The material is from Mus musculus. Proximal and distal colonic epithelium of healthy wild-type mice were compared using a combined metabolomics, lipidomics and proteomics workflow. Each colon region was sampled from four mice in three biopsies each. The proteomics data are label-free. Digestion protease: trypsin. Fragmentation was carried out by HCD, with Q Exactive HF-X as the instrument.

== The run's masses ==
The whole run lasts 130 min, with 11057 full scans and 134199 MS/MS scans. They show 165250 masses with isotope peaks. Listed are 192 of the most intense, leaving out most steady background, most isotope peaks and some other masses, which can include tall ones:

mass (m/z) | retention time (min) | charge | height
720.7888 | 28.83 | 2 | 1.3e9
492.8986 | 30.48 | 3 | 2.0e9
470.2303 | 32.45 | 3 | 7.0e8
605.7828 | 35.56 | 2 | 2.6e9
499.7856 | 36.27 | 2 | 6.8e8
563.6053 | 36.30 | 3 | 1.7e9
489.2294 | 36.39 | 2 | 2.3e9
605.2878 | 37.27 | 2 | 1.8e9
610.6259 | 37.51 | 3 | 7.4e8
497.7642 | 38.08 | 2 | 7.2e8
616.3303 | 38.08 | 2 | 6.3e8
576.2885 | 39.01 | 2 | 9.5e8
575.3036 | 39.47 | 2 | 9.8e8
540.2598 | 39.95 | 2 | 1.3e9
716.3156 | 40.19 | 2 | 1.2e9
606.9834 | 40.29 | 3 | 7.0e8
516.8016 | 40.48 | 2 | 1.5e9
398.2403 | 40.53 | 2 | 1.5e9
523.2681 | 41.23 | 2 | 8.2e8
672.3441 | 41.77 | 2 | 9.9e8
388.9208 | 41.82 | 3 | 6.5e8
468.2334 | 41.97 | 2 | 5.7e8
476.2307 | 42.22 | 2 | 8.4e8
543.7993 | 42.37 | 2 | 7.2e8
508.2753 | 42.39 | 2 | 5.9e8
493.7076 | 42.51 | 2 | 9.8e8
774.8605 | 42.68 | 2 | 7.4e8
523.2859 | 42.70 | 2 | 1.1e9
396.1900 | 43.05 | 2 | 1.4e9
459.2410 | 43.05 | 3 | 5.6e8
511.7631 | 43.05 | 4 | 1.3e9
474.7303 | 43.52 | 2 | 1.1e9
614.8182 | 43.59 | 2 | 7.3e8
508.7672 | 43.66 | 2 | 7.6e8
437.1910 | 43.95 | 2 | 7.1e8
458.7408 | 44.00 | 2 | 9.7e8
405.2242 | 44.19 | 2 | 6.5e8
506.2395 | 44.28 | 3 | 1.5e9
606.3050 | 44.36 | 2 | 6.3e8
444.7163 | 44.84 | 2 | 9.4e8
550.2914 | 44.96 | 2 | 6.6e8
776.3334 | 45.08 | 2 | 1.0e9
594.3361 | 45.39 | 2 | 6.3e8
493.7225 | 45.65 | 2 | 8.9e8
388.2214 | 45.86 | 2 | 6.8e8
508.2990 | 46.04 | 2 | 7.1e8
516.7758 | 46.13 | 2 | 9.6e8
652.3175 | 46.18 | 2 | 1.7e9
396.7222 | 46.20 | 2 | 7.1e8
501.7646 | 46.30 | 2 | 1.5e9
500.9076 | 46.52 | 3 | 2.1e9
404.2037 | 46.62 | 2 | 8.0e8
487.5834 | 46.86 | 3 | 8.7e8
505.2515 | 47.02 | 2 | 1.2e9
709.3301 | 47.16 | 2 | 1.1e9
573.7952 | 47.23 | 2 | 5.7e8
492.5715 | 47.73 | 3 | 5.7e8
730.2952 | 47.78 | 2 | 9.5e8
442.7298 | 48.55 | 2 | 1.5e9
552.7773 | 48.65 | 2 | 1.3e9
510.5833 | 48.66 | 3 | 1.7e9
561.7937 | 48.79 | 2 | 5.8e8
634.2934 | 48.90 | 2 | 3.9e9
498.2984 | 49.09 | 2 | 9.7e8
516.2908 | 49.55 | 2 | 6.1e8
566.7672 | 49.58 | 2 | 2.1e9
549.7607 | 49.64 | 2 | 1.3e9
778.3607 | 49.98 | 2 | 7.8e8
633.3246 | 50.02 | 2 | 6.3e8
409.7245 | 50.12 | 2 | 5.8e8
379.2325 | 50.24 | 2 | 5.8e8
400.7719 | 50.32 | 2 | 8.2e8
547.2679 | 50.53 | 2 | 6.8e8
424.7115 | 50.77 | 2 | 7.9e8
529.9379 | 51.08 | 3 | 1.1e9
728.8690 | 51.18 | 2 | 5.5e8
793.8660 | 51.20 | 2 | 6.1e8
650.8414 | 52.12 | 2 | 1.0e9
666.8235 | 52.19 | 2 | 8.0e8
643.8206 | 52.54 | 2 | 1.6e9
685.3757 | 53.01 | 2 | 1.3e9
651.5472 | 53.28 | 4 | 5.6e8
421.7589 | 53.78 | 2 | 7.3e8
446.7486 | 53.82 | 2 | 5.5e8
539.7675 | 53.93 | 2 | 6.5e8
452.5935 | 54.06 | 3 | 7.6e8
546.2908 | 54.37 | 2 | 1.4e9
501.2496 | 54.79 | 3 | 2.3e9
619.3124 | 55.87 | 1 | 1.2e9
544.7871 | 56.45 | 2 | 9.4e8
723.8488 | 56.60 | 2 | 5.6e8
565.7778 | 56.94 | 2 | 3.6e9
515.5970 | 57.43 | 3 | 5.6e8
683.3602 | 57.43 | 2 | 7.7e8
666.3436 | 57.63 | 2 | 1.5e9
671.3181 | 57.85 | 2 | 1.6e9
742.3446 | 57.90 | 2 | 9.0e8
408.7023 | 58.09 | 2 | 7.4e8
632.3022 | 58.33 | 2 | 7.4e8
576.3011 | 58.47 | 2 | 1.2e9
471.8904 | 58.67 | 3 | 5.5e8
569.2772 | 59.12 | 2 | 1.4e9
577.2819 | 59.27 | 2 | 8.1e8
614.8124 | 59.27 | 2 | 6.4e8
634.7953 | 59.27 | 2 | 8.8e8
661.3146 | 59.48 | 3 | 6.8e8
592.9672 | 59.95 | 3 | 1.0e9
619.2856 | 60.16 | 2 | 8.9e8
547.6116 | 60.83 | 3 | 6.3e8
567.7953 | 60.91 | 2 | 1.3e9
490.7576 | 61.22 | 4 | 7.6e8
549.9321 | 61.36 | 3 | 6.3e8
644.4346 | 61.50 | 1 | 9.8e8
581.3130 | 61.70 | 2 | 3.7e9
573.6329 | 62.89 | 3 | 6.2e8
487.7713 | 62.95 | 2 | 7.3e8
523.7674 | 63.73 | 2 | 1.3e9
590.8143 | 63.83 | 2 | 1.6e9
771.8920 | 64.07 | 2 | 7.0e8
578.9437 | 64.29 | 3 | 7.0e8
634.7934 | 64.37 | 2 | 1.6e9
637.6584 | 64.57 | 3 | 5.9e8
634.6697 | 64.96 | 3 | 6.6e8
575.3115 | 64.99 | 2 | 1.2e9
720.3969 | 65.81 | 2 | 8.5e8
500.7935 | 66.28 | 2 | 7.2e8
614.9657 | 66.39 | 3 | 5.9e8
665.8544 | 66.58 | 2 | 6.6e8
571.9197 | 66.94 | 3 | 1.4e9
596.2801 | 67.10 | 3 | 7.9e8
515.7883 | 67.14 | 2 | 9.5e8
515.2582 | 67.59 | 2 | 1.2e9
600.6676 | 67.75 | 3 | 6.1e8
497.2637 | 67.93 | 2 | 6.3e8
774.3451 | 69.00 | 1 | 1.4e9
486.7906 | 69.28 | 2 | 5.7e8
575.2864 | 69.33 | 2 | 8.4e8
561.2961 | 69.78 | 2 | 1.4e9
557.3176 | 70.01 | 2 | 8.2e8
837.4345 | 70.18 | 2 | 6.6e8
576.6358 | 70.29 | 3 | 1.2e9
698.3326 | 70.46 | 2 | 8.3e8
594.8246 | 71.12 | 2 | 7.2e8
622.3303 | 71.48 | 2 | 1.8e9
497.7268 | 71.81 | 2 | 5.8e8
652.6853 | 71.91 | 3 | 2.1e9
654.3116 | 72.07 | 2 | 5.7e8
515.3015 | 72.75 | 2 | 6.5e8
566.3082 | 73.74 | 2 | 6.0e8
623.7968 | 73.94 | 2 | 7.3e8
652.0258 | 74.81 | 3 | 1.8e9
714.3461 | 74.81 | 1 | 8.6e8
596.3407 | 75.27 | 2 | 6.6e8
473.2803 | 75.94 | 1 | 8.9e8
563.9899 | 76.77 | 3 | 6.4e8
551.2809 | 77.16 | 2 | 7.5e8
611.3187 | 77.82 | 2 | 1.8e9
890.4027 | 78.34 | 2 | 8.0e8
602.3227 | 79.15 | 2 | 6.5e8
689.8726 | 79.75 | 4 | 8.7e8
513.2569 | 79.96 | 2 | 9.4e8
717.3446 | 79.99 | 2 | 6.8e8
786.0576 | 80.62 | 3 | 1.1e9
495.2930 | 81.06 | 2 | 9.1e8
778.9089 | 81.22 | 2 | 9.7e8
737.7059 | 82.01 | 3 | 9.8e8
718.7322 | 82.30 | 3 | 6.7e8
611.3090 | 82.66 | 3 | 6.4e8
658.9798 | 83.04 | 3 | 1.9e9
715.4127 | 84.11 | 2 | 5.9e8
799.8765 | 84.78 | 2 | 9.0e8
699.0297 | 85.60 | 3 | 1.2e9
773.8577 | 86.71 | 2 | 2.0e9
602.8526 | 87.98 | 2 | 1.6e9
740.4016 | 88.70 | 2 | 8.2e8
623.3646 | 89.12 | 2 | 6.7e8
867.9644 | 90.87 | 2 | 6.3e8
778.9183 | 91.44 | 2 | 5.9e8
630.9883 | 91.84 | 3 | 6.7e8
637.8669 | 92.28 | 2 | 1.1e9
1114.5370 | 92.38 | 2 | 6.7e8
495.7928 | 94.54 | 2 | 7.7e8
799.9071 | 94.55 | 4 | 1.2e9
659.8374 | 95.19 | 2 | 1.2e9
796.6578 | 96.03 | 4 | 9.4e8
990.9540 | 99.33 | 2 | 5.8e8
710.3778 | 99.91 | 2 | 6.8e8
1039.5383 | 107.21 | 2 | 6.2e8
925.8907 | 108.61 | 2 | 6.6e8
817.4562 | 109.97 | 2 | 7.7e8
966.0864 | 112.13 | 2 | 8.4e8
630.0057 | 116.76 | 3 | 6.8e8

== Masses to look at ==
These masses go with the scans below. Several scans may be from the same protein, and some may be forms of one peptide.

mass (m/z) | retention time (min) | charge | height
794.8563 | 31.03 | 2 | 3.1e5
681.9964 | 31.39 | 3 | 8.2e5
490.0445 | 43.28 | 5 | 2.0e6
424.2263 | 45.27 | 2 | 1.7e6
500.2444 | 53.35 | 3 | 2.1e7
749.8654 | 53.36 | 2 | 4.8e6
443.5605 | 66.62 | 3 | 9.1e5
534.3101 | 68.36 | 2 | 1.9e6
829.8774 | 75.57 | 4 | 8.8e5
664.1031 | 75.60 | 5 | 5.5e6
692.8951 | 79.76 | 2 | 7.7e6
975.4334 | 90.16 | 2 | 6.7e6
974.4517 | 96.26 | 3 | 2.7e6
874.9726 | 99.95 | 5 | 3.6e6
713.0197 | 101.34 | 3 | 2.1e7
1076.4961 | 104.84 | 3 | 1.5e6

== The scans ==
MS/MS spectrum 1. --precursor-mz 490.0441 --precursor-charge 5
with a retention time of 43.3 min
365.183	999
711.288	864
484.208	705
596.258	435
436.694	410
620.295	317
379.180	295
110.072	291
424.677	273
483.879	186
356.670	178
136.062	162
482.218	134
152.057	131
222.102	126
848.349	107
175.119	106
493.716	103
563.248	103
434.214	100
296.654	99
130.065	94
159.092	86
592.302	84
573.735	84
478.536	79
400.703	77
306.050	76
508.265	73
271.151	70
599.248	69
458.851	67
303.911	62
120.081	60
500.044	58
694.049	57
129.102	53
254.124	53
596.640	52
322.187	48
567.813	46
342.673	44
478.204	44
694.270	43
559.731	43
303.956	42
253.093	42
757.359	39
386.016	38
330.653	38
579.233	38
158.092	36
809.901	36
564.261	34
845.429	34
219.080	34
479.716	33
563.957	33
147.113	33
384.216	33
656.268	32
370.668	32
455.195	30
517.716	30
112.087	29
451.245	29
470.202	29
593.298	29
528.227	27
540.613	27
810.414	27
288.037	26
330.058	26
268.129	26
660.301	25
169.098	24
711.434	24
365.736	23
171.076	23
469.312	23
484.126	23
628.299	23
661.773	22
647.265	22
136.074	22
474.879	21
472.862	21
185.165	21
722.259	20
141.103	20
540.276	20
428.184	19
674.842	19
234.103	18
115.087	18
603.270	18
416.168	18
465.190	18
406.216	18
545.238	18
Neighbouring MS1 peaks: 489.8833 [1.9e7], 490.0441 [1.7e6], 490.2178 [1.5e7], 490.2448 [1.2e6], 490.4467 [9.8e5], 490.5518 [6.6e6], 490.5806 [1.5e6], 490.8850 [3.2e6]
Hits:
1. GDKDFPPAAAQVAHQKPHASMDK | 90%
Source protein: Death-associated protein 1 (Dap, Q91XC8)
What each peak is: 147.11 y1, 674.84 y12²⁺, 809.90 y15²⁺, 540.28 y15³⁺, 845.43 y16²⁺, 563.96 y16³⁺, 563.25 b5, 660.30 b6, 330.65 b6²⁺, 757.36 b7, 379.18 b7²⁺, 129.10 y1-H2O, 545.24 b5-H2O, 370.67 b7-NH3²⁺, 110.07 immonium H, 120.08 immonium F, 540.61 y15³⁺ M+1
Another precursor seems to contribute: NRYWHDNC[Carbamidomethyl]FR (3+, m/z 489.88): 175.12 y1, 271.15 b2, 322.19 y2, 434.21 b3, 482.22 y3, 596.26 y4, 620.30 b4, 711.29 y5, 848.35 y6

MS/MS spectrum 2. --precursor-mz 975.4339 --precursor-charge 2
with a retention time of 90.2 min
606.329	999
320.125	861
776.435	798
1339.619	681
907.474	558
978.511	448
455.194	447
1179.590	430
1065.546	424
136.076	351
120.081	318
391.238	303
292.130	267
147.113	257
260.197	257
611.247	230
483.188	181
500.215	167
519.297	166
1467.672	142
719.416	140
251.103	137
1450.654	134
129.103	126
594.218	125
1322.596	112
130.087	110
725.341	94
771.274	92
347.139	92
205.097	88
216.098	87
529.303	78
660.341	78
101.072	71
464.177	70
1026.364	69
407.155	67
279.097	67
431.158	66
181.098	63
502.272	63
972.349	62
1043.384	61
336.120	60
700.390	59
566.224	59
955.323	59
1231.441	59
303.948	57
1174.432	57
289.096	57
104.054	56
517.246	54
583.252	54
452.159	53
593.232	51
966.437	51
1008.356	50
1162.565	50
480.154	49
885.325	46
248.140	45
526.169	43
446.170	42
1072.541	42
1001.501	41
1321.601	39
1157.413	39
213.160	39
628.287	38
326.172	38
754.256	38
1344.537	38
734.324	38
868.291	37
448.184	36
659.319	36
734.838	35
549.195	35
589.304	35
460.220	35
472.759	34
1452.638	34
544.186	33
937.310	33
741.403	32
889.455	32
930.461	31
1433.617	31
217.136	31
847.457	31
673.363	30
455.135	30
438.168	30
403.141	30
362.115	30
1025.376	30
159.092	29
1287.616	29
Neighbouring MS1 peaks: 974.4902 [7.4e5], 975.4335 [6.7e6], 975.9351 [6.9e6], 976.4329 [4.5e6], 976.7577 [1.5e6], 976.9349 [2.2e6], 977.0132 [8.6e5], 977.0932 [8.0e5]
Hits:
1. FGDYQC[Carbamidomethyl]NSAMGISQMLK | 99%
Source protein: Arginine--tRNA ligase, cytoplasmic (Rars1, Q9D0I9)
What each peak is: 147.11 y1, 260.20 y2, 391.24 y3, 519.30 y4, 606.33 y5, 719.42 y6, 776.44 y7, 907.47 y8, 978.51 y9, 1065.55 y10, 1179.59 y11, 1339.62 y12, 1467.67 y13, 205.10 b2, 320.13 b3, 483.19 b4, 611.25 b5, 771.27 b6, 885.33 b7, 972.35 b8, 1043.38 b9, 1174.43 b10, 1344.54 b12, 129.10 y1-H2O, 130.09 y1-NH3, 502.27 y4-NH3, 589.30 y5-NH3, 1162.57 y11-NH3, 1321.60 y12-H2O, 1322.60 y12-NH3, 1450.65 y13-NH3, 725.34 y13-H2O²⁺, 593.23 b5-H2O, 594.22 b5-NH3, 754.26 b6-NH3, 868.29 b7-NH3, 955.32 b8-NH3, 1025.38 b9-H2O, 1026.36 b9-NH3, 1157.41 b10-NH3, 292.13 a3, 455.19 a4, 583.25 a5, 216.10 internal SQ, 251.10 internal DY-CO, 279.10 internal DY, 289.10 internal QC[Carbamidomethyl], 336.12 internal GDY, 347.14 internal SQM, 362.12 internal C[Carbamidomethyl]NS, 403.14 internal QC[Carbamidomethyl]N, 407.16 internal DYQ, 452.16 internal YQC[Carbamidomethyl], 460.22 internal ISQM, 464.18 internal GDYQ, 101.07 immonium Q, 104.05 immonium M, 120.08 immonium F, 136.08 immonium Y

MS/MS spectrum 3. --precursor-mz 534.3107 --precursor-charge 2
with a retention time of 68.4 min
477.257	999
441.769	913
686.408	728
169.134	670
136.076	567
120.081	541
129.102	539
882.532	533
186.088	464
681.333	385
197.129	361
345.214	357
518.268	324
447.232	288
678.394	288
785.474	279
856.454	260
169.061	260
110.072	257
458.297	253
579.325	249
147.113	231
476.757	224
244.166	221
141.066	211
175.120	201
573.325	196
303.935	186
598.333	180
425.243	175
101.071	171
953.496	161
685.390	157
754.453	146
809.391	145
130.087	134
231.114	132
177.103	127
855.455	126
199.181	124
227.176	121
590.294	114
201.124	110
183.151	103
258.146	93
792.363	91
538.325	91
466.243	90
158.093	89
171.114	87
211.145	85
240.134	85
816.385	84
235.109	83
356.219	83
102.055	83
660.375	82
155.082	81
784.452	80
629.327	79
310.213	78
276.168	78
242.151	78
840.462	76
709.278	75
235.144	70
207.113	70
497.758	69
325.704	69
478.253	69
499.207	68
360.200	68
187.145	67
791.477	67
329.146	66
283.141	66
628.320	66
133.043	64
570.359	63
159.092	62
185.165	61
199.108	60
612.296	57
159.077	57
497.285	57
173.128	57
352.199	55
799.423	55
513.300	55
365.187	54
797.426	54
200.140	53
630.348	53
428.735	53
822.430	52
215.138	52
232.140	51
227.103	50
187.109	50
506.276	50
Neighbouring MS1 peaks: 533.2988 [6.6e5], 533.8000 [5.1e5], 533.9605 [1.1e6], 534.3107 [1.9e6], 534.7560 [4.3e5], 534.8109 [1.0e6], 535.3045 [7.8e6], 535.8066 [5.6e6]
Hits:
1. ANPVLDLPTK | 99%
Source protein: Cadherin-related family member 2 (Cdhr2, E9Q7P9)
What each peak is: 147.11 y1, 345.21 y3, 458.30 y4, 573.33 y5, 686.41 y6, 785.47 y7, 882.53 y8, 441.77 y8²⁺, 186.09 b2, 283.14 b3, 129.10 y1-H2O, 130.09 y1-NH3, 169.06 b2-NH3, 158.09 a2, 310.21 internal PVL, 425.24 internal PVLD, 538.33 internal PVLDL
Another precursor seems to contribute: TLHNLVIQYASQGR (3+, m/z 533.96): 175.12 y1, 215.14 b2, 232.14 y2, 352.20 b3, 360.20 y3, 447.23 y4, 466.24 b4, 518.27 y5, 579.33 b5, 678.39 b6, 681.33 y6, 791.48 b7, 809.39 y7

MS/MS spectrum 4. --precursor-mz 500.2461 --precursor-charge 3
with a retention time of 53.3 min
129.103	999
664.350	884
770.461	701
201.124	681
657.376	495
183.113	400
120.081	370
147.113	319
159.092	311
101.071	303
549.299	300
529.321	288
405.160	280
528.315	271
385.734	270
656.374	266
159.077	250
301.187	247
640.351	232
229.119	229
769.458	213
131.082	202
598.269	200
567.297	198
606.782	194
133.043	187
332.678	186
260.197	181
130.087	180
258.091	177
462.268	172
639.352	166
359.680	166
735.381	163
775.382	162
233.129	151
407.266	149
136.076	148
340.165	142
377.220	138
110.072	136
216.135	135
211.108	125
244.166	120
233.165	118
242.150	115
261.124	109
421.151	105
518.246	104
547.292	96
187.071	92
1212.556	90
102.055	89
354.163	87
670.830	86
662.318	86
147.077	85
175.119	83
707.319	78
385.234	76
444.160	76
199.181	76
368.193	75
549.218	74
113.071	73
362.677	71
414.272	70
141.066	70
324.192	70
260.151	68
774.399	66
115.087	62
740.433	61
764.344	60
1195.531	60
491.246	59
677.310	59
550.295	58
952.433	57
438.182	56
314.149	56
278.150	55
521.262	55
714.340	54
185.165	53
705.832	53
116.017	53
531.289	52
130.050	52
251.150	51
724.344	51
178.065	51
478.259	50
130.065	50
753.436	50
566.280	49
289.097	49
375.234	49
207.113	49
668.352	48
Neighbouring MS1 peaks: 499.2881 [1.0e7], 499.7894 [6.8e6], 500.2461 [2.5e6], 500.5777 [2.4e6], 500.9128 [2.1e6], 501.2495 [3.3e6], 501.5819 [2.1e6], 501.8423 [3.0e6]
Hits:
1. ASKPYC[Carbamidomethyl]QPC[Carbamidomethyl]FLK | 99%
Source protein: Transforming growth factor beta-1-induced transcript 1 protein (Tgfb1i1, Q62219)
What each peak is: 147.11 y1, 260.20 y2, 407.27 y3, 567.30 y4, 664.35 y5, 332.68 y5²⁺, 952.43 y7, 1212.56 y9, 606.78 y9²⁺, 670.83 y10²⁺, 714.34 y11²⁺, 159.08 b2, 547.29 b5, 707.32 b6, 354.16 b6²⁺, 129.10 y1-H2O, 130.09 y1-NH3, 775.38 y6-NH3, 1195.53 y9-NH3, 598.27 y9-NH3²⁺, 662.32 y10-NH3²⁺, 705.83 y11-NH3²⁺, 141.07 b2-H2O, 131.08 a2, 405.16 internal PC[Carbamidomethyl]F, 518.25 internal PC[Carbamidomethyl]FL, 101.07 immonium Q, 120.08 immonium F, 133.04 immonium C(cam), 136.08 immonium Y
Another precursor seems to contribute: EVLQNLGPK (2+, m/z 499.29): 229.12 b2, 244.17 y2, 301.19 y3, 414.27 y4, 528.32 y5, 656.37 y6, 769.46 y7

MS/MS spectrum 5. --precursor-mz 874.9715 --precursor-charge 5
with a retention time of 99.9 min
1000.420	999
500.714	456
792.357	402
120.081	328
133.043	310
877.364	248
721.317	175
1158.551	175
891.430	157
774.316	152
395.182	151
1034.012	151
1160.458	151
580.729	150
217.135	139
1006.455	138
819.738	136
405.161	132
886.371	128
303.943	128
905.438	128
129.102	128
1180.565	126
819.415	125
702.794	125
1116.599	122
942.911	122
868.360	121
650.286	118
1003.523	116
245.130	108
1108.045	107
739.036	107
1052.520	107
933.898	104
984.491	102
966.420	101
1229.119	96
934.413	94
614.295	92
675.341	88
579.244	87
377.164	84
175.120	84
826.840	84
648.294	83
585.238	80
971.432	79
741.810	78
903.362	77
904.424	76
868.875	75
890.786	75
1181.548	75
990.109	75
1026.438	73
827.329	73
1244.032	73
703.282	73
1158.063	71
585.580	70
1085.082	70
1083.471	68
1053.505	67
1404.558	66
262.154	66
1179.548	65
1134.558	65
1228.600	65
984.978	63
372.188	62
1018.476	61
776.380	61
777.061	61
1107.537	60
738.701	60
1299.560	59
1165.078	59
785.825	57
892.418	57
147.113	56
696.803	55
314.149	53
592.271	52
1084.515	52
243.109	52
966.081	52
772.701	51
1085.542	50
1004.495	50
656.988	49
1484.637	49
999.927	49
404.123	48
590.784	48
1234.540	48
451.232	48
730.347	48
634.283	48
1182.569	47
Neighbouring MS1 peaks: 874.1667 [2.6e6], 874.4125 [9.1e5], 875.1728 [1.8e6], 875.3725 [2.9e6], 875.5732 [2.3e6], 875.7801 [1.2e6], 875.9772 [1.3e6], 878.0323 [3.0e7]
Hits:
1. AWHPEHFLC[Carbamidomethyl]SGC[Carbamidomethyl]STTLGGSSFFEKDGAPFC[Carbamidomethyl]PEC[Carbamidomethyl]YFER | 90%
Source protein: Transforming growth factor beta-1-induced transcript 1 protein (Tgfb1i1, Q62219)
What each peak is: 175.12 y1, 451.23 y3, 614.30 y4, 774.32 y5, 903.36 y6, 1000.42 y7, 500.71 y7²⁺, 1160.46 y8, 580.73 y8²⁺, 1404.56 y10, 702.79 y10²⁺, 1026.44 y16²⁺, 1244.03 y21²⁺, 395.18 b3, 1018.48 b8, 741.81 b12²⁺, 886.37 b15²⁺, 942.91 b16²⁺, 971.43 b17²⁺, 999.93 b18²⁺, 966.08 b26³⁺, 826.84 b14-H2O²⁺, 877.36 b15-H2O²⁺, 933.90 b16-H2O²⁺, 372.19 internal KDGA, 405.16 internal PFC[Carbamidomethyl], 120.08 immonium F, 133.04 immonium C(cam), 966.42 b26³⁺ M+1

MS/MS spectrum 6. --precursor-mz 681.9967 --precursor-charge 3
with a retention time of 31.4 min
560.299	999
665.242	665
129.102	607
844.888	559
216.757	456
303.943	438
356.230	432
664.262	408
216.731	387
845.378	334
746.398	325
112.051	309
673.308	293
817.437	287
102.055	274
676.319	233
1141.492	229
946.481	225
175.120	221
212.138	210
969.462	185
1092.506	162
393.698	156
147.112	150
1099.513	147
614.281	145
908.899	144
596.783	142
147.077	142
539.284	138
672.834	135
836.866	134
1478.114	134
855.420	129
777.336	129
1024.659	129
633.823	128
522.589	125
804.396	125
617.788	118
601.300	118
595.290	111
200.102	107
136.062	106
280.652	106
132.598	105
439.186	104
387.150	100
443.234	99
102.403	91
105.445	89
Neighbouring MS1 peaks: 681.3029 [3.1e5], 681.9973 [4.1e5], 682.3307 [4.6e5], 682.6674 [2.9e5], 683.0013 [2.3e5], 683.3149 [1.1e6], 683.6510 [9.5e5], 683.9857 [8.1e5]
Hits:
1. KVQPTGDENEEASVPC[Carbamidomethyl]KR | 99%
Source protein: Ribosomal oxygenase 2 (Riox2, Q8CD15)
What each peak is: 175.12 y1, 560.30 y4, 280.65 y4²⁺, 746.40 y6, 817.44 y7, 946.48 y8, 595.29 y10²⁺, 844.89 y15²⁺, 908.90 y16²⁺, 356.23 b3, 855.42 b8, 969.46 b9, 614.28 b11²⁺, 676.32 p-NH3³⁺, 102.06 immonium E

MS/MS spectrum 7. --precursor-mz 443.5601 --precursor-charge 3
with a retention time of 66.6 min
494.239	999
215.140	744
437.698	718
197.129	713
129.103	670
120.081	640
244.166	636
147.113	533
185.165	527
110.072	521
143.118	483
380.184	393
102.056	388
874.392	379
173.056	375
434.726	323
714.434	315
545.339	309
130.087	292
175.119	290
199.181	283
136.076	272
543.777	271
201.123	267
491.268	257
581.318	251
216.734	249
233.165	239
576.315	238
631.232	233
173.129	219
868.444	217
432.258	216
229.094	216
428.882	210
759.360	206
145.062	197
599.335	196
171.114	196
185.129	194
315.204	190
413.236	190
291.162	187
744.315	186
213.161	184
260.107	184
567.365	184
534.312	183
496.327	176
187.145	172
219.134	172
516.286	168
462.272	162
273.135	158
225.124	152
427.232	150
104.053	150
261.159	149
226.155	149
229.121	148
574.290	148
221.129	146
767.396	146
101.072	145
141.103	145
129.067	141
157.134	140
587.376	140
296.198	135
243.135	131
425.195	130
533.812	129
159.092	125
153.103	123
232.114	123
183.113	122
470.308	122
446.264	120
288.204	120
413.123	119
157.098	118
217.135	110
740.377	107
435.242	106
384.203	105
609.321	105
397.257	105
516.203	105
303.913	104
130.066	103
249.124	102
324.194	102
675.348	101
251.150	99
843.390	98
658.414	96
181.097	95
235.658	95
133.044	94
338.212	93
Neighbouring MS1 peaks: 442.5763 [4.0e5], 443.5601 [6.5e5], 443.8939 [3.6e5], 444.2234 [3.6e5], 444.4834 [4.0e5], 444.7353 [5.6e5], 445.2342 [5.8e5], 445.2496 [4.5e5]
Hits:
1. ELVLDC[Carbamidomethyl]HFAPK | 99%
Source protein: Macrophage-stimulating protein receptor (Mst1r, Q62190)
What each peak is: 147.11 y1, 244.17 y2, 315.20 y3, 462.27 y4, 599.34 y5, 759.36 y6, 380.18 y6²⁺, 874.39 y7, 437.70 y7²⁺, 494.24 y8²⁺, 543.78 y9²⁺, 243.14 b2, 129.10 y1-H2O, 130.09 y1-NH3, 226.16 y2-H2O, 225.12 b2-H2O, 324.19 b3-H2O, 425.20 b7-H2O²⁺, 102.06 a1, 215.14 a2, 413.12 internal DC[Carbamidomethyl]H, 516.20 internal C[Carbamidomethyl]HFA, 110.07 immonium H, 120.08 immonium F, 133.04 immonium C(cam)

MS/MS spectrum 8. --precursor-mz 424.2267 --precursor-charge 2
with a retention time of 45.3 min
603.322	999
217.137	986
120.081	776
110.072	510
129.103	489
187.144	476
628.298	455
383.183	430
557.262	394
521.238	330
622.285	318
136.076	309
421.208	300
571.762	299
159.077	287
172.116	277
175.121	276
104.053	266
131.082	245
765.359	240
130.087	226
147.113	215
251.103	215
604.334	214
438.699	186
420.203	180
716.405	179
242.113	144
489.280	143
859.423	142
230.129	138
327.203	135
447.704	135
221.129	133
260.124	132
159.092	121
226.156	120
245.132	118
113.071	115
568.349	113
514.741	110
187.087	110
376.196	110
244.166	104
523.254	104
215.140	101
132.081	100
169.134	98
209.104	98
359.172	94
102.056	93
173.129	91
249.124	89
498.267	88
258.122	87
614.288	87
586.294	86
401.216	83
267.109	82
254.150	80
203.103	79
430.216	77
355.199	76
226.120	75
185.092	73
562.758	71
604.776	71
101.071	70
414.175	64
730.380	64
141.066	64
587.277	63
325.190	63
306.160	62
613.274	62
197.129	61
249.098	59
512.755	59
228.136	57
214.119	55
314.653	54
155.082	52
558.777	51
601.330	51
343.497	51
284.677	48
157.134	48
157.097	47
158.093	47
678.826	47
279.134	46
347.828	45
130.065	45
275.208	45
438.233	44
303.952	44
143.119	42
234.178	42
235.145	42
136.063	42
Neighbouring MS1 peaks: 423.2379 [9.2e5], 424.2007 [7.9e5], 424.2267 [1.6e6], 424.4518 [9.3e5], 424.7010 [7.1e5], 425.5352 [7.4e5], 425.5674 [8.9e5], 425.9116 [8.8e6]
Hits:
1. MININSR | 85%
2. MAGVGAVSR | 10%
Source protein: Arginine--tRNA ligase, cytoplasmic (Rars1, Q9D0I9)
What each peak is (top candidate): 175.12 y1, 376.20 y3, 489.28 y4, 603.32 y5, 716.41 y6, 245.13 b2, 359.17 b3, 586.29 b5, 158.09 y1-NH3, 217.14 a2, 104.05 immonium M

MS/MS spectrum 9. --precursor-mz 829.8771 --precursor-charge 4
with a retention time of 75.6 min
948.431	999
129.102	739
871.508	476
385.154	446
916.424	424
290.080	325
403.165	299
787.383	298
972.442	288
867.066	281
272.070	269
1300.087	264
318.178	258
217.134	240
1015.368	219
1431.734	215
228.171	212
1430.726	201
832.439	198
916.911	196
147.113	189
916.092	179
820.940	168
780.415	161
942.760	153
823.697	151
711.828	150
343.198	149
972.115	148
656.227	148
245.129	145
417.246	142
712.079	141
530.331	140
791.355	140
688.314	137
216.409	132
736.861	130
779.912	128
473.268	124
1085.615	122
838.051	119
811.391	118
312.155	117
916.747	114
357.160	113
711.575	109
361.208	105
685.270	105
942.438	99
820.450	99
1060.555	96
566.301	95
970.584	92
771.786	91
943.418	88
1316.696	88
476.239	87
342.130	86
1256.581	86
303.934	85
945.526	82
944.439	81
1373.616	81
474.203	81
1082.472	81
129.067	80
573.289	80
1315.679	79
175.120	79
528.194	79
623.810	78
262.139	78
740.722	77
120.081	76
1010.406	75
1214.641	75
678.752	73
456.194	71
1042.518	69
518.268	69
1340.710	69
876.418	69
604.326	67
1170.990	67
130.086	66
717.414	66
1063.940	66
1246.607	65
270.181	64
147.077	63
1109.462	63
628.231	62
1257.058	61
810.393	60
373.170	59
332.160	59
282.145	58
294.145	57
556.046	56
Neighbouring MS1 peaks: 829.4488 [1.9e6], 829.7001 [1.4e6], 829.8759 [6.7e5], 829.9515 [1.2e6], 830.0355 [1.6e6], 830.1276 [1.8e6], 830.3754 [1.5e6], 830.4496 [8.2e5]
Hits:
1. EC[Carbamidomethyl]LAPFSGGSFFEHEGRPLC[Carbamidomethyl]ENHFHAQR | 90%
Source protein: Transforming growth factor beta-1-induced transcript 1 protein (Tgfb1i1, Q62219)
What each peak is: 175.12 y1, 811.39 y13²⁺, 944.44 y15²⁺, 1256.58 y21²⁺, 838.05 y21³⁺, 1300.09 y22²⁺, 867.07 y22³⁺, 1373.62 y23²⁺, 916.09 y23³⁺, 948.43 y24³⁺, 972.12 y25³⁺, 290.08 b2, 403.17 b3, 474.20 b4, 272.07 b2-H2O, 385.15 b3-H2O, 456.19 b4-H2O, 332.16 internal PFS, 120.08 immonium F, 916.42 y23³⁺ M+1, 972.44 y25³⁺ M+1
Another precursor seems to contribute: VKDTEDVPMILVGNK (2+, m/z 829.45): 147.11 y1, 228.17 b2, 318.18 y3, 343.20 b3, 417.25 y4, 530.33 y5, 573.29 b5, 688.31 b6, 787.38 b7, 871.51 y8, 1214.64 y11, 1340.71 b12, 1430.73 y13

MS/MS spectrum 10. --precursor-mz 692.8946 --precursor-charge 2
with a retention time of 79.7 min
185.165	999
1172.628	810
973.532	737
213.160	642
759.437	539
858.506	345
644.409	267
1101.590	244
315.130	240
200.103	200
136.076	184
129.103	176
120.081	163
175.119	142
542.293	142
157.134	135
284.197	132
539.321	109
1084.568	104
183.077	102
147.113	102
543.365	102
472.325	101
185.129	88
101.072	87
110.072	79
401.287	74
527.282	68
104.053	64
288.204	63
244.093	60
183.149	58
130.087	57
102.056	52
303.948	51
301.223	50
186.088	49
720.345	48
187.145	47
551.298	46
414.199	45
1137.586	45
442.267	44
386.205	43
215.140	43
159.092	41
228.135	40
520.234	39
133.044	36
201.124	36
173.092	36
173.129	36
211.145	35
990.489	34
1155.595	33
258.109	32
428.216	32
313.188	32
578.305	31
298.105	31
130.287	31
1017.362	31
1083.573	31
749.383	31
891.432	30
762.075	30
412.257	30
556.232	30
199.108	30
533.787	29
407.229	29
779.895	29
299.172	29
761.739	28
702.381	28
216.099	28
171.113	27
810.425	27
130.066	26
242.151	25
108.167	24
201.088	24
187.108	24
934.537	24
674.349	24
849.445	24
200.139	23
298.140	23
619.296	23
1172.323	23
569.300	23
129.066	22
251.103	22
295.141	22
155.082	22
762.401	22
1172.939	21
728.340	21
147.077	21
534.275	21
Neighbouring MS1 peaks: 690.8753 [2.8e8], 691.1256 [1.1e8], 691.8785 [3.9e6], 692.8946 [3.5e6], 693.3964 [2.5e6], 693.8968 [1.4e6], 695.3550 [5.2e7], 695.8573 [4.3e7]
Hits:
1. VIAQDVDTAALLR | 99%
Source protein: Cadherin-related family member 2 (Cdhr2, E9Q7P9)
What each peak is: 175.12 y1, 288.20 y2, 401.29 y3, 472.33 y4, 543.37 y5, 644.41 y6, 759.44 y7, 858.51 y8, 973.53 y9, 1101.59 y10, 551.30 y10²⁺, 1172.63 y11, 213.16 b2, 284.20 b3, 412.26 b4, 527.28 b5, 1083.57 y10-H2O, 1084.57 y10-NH3, 542.29 y10-H2O²⁺, 1155.60 y11-NH3, 578.31 y11-NH3²⁺, 185.17 a2, 155.08 internal TA-H2O, 157.13 internal IA-CO, 173.09 internal TA, 185.13 internal IA, 200.10 internal AQ, 216.10 internal QD-CO, 244.09 internal QD, 313.19 internal IAQ, 315.13 internal AQD, 414.20 internal AQDV, 428.22 internal IAQD, 101.07 immonium Q

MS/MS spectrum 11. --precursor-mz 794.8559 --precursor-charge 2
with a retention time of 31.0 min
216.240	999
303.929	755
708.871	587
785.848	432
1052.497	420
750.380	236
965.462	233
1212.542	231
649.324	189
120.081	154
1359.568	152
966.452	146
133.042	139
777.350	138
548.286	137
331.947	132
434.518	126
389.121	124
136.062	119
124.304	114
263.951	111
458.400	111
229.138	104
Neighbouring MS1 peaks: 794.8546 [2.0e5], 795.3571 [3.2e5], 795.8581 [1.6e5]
Hits:
1. QTFC[Carbamidomethyl]SSQTTSNTAR | 90%
Source protein: DNA-directed RNA polymerase III subunit RPC5 (Polr3e, Q9CZT4)
What each peak is: 548.29 y5, 649.32 y6, 750.38 y7, 965.46 y9, 1052.50 y10, 1212.54 y11, 785.85 p-H2O²⁺, 120.08 immonium F, 133.04 immonium C(cam)

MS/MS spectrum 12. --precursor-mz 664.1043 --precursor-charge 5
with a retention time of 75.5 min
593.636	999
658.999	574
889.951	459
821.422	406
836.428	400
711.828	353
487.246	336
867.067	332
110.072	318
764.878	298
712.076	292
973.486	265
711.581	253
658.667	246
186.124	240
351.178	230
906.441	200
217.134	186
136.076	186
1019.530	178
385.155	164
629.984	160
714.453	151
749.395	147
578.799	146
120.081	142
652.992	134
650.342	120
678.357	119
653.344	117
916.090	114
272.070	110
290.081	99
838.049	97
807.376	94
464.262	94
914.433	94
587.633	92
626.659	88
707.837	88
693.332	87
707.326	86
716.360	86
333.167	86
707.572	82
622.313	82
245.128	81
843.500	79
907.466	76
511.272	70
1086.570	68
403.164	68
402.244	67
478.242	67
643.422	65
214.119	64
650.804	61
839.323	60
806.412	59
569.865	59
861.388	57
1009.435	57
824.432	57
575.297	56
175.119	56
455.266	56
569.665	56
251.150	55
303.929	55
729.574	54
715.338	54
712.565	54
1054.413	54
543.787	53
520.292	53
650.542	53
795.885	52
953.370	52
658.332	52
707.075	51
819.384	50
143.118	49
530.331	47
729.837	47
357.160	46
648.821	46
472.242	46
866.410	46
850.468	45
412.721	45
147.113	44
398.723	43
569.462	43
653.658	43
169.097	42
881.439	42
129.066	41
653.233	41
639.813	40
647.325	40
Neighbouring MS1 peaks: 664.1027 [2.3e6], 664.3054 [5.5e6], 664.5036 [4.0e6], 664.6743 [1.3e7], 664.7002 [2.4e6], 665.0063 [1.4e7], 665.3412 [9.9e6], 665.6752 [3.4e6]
The same neutral mass as scan 9, at another charge and at about the same time. Recurring here: scan 9's b2, b3, y1, y21³⁺, y22³⁺ and y23³⁺.
Hits:
1. EC[Carbamidomethyl]LAPFSGGSFFEHEGRPLC[Carbamidomethyl]ENHFHAQR | 90%
Source protein: Transforming growth factor beta-1-induced transcript 1 protein (Tgfb1i1, Q62219)
What each peak is: 175.12 y1, 511.27 y4, 658.33 y5, 838.05 y21³⁺, 867.07 y22³⁺, 916.09 y23³⁺, 290.08 b2, 403.16 b3, 272.07 b2-H2O, 385.16 b3-H2O, 110.07 immonium H, 120.08 immonium F
Another precursor seems to contribute: NVHINDNVLHSAFEVGAR (3+, m/z 664.67): 214.12 b2, 351.18 b3, 402.24 y4, 464.26 b4, 678.36 y6, 693.33 b6, 749.40 y7, 807.38 b7, 836.43 y8, 906.44 b8, 973.49 y9, 1019.53 b9, 1086.57 y10

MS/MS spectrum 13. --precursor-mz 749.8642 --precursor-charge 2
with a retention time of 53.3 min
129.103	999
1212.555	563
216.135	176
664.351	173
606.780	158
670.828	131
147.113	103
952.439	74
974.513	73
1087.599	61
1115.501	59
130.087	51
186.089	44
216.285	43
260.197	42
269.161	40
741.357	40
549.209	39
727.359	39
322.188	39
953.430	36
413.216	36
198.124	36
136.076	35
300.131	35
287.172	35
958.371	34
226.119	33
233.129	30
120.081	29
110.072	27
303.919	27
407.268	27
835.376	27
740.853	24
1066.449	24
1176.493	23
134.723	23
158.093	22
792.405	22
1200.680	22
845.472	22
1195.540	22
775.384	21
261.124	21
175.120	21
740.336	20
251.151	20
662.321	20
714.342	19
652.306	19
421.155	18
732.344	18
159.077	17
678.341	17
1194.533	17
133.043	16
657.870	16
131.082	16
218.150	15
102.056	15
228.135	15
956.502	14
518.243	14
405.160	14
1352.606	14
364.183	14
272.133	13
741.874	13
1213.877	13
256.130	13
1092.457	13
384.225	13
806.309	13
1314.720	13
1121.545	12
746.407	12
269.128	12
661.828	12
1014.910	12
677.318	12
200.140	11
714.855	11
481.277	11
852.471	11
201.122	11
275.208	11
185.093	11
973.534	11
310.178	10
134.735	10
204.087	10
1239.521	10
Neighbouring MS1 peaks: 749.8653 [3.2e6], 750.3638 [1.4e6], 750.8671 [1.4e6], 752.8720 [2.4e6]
The same neutral mass as scan 4, at another charge and at about the same time. Recurring here: that scan's y2, y3, y5, y7, y9, y9²⁺, y10²⁺ and y11²⁺.
Hits:
1. ASKPYC[Carbamidomethyl]QPC[Carbamidomethyl]FLK | 99%
Source protein: Transforming growth factor beta-1-induced transcript 1 protein (Tgfb1i1, Q62219)
What each peak is: 147.11 y1, 260.20 y2, 407.27 y3, 664.35 y5, 792.41 y6, 952.44 y7, 1115.50 y8, 1212.56 y9, 606.78 y9²⁺, 670.83 y10²⁺, 714.34 y11²⁺, 159.08 b2, 287.17 b3, 384.23 b4, 835.38 b7, 1092.46 b9, 1239.52 b10, 1352.61 b11, 129.10 y1-H2O, 130.09 y1-NH3, 775.38 y6-NH3, 1195.54 y9-NH3, 662.32 y10-NH3²⁺, 269.16 b3-H2O, 131.08 a2, 740.85 p-H2O²⁺, 741.36 p-NH3²⁺, 198.12 internal QP-CO, 216.14 internal SK, 226.12 internal QP, 233.13 internal PY-CO, 261.12 internal PY, 405.16 internal PC[Carbamidomethyl]F, 421.16 internal PYC[Carbamidomethyl], 518.24 internal PC[Carbamidomethyl]FL, 549.21 internal PYC[Carbamidomethyl]Q, 120.08 immonium F, 133.04 immonium C(cam), 136.08 immonium Y

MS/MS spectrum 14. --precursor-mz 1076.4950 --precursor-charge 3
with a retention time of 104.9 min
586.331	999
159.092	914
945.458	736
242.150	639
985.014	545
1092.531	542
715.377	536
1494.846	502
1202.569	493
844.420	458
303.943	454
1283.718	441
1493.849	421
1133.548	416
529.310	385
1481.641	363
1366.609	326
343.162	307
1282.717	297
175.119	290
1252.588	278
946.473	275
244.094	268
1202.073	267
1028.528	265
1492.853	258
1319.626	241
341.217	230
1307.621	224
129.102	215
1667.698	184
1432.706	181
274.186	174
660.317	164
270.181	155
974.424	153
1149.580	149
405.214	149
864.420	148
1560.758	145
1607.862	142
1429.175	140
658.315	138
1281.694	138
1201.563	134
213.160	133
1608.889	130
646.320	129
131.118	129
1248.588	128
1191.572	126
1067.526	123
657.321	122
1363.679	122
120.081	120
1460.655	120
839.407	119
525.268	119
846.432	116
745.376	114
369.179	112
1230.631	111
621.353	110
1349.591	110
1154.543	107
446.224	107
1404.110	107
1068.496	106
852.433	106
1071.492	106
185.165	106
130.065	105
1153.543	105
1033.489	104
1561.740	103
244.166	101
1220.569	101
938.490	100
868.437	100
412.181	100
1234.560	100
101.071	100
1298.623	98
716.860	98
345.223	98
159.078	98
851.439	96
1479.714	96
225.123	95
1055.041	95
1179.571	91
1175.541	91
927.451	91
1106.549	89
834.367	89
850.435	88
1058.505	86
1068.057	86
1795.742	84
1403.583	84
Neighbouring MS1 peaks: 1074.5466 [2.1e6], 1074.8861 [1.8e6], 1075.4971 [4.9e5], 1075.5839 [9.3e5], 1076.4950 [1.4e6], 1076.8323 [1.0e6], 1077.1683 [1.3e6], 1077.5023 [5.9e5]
Hits:
1. LQVFDKDTGEWLGAWDNC[Carbamidomethyl]FTEEGPSAVR | 99%
Source protein: NHL repeat-containing protein 3 (Nhlrc3, Q8CCH2)
What each peak is: 175.12 y1, 274.19 y2, 345.22 y3, 529.31 y5, 586.33 y6, 715.38 y7, 844.42 y8, 945.46 y9, 1092.53 y10, 1366.61 y12, 1481.64 y13, 1667.70 y14, 834.37 y14²⁺, 1795.74 y16, 242.15 b2, 341.22 b3, 846.43 b7, 1133.55 b10, 1319.63 b11, 660.32 b11²⁺, 1432.71 b12, 716.86 b12²⁺, 745.38 b13²⁺, 1560.76 b14, 1068.50 b18²⁺, 927.45 y9-H2O, 1234.56 y11-H2O, 1349.59 y12-NH3, 225.12 b2-NH3, 101.07 immonium Q, 120.08 immonium F, 159.09 immonium W

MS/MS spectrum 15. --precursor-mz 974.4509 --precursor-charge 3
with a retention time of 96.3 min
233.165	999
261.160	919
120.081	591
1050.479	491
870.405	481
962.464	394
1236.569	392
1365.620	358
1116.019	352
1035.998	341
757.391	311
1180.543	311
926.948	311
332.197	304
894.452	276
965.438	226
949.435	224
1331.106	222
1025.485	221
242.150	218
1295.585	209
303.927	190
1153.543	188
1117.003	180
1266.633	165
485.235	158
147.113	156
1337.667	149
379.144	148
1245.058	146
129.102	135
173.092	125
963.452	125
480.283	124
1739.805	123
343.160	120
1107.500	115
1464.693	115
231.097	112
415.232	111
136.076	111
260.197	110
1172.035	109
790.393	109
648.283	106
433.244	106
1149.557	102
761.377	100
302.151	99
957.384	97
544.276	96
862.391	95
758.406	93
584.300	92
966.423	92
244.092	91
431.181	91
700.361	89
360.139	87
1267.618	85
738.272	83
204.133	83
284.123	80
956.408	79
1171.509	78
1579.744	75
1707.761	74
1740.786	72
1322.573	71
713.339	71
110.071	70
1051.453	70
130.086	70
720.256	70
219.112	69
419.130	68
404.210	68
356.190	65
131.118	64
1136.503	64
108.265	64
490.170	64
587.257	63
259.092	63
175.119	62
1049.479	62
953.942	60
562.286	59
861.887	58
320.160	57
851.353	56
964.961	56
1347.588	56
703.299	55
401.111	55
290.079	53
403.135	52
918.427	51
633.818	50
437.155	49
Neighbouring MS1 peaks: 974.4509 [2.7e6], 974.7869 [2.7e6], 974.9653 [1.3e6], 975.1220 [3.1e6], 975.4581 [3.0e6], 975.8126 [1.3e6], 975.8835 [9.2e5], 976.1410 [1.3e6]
Hits:
1. LFATEEC[Carbamidomethyl]FAIC[Carbamidomethyl]NQALQMHGGYGYLK | 99%
Source protein: Isobutyryl-CoA dehydrogenase, mitochondrial (Acad8, Q9D7B6)
What each peak is: 147.11 y1, 260.20 y2, 480.28 y4, 700.36 y6, 757.39 y7, 894.45 y8, 1025.49 y9, 1153.54 y10, 1266.63 y11, 633.82 y11²⁺, 1337.67 y12, 790.39 y14²⁺, 1739.81 y15, 870.41 y15²⁺, 926.95 y16²⁺, 962.46 y17²⁺, 1036.00 y18²⁺, 1116.02 y19²⁺, 1180.54 y20²⁺, 1245.06 y21²⁺, 1295.59 y22²⁺, 1331.11 y23²⁺, 261.16 b2, 332.20 b3, 433.24 b4, 562.29 b5, 851.35 b7, 129.10 y1-H2O, 130.09 y1-NH3, 1136.50 y10-NH3, 861.89 y15-NH3²⁺, 918.43 y16-NH3²⁺, 953.94 y17-NH3²⁺, 1107.50 y19-NH3²⁺, 1172.04 y20-NH3²⁺, 415.23 b4-H2O, 544.28 b5-H2O, 1051.45 b9-H2O, 1322.57 b23-H2O²⁺, 233.17 a2, 173.09 internal AT, 219.11 internal FA, 231.10 internal TE, 242.15 internal LQ, 259.09 internal EE, 290.08 internal EC[Carbamidomethyl], 302.15 internal FAT-H2O, 320.16 internal FAT, 360.14 internal TEE, 379.14 internal C[Carbamidomethyl]FA, 431.18 internal ATEE, 110.07 immonium H, 120.08 immonium F, 136.08 immonium Y, 862.39 y15-NH3²⁺ M+1

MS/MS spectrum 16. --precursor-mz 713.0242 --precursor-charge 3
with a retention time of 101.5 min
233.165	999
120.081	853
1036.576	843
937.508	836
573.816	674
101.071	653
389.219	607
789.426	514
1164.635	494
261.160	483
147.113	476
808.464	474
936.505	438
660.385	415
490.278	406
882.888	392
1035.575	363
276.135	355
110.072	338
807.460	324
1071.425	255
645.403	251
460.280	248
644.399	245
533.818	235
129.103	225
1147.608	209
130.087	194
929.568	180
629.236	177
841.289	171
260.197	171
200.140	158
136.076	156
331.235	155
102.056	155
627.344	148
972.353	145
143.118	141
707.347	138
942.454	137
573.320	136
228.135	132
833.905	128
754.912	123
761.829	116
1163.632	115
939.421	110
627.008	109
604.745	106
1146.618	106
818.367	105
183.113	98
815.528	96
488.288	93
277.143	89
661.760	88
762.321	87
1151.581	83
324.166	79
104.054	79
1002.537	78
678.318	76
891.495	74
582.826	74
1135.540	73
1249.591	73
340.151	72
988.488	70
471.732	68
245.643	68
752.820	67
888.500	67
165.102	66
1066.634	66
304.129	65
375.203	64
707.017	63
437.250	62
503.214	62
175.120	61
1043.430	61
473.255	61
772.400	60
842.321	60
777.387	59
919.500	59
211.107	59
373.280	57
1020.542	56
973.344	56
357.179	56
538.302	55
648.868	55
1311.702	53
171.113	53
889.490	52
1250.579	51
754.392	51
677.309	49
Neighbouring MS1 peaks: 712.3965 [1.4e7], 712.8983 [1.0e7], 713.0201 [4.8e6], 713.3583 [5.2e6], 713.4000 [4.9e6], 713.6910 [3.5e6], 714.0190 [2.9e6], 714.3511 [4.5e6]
Hits:
1. SVHITFSSFENVEGLPAFR | 90%
Source protein: Lysosome membrane protein 2 (Scarb2, O35114)
What each peak is: 175.12 y1, 490.28 y4, 245.64 y4²⁺, 660.39 y6, 789.43 y7, 888.50 y8, 1002.54 y9, 324.17 b3, 437.25 b4, 538.30 b5, 772.40 b7, 1135.54 b10, 1249.59 b11, 473.26 y4-NH3, 754.39 b7-H2O, 988.49 b9-H2O, 707.35 p-NH3³⁺, 102.06 immonium E, 110.07 immonium H, 120.08 immonium F

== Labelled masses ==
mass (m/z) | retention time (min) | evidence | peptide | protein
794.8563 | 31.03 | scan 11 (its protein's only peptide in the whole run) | QTFC[Carbamidomethyl]SSQTTSNTAR | Polr3e (rests on one peptide)
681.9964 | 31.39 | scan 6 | KVQPTGDENEEASVPC[Carbamidomethyl]KR | Riox2
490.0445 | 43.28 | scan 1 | GDKDFPPAAAQVAHQKPHASMDK | Dap
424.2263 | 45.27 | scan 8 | MININSR | Rars1
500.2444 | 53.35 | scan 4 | ASKPYC[Carbamidomethyl]QPC[Carbamidomethyl]FLK | Tgfb1i1
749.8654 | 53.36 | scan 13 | ASKPYC[Carbamidomethyl]QPC[Carbamidomethyl]FLK | Tgfb1i1
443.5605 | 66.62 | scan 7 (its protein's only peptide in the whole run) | ELVLDC[Carbamidomethyl]HFAPK | Mst1r (rests on one peptide)
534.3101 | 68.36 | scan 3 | ANPVLDLPTK | Cdhr2
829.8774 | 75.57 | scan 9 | EC[Carbamidomethyl]LAPFSGGSFFEHEGRPLC[Carbamidomethyl]ENHFHAQR | Tgfb1i1
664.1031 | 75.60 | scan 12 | EC[Carbamidomethyl]LAPFSGGSFFEHEGRPLC[Carbamidomethyl]ENHFHAQR | Tgfb1i1
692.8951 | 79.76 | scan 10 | VIAQDVDTAALLR | Cdhr2
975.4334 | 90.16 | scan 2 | FGDYQC[Carbamidomethyl]NSAMGISQMLK | Rars1
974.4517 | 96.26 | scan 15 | LFATEEC[Carbamidomethyl]FAIC[Carbamidomethyl]NQALQMHGGYGYLK | Acad8
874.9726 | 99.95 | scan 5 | AWHPEHFLC[Carbamidomethyl]SGC[Carbamidomethyl]STTLGGSSFFEKDGAPFC[Carbamidomethyl]PEC[Carbamidomethyl]YFER | Tgfb1i1
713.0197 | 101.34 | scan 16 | SVHITFSSFENVEGLPAFR | Scarb2
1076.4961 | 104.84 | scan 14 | LQVFDKDTGEWLGAWDNC[Carbamidomethyl]FTEEGPSAVR | Nhlrc3

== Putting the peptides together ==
- Scans 2 and 8: 2 peptides of Arginine--tRNA ligase, cytoplasmic (Rars1, Q9D0I9). These scans cover residues 73-79 and 110-126 of its 660 residues.
- Scans 3 and 10: 2 peptides of Cadherin-related family member 2 (Cdhr2, E9Q7P9). These scans cover residues 830-842 and 1217-1226 of its 1308 residues.
- Scans 4, 5, 9, 12 and 13: 3 peptides of Transforming growth factor beta-1-induced transcript 1 protein (Tgfb1i1, Q62219). These scans cover residues 246-282, 374-401 and 447-458 of its 461 residues.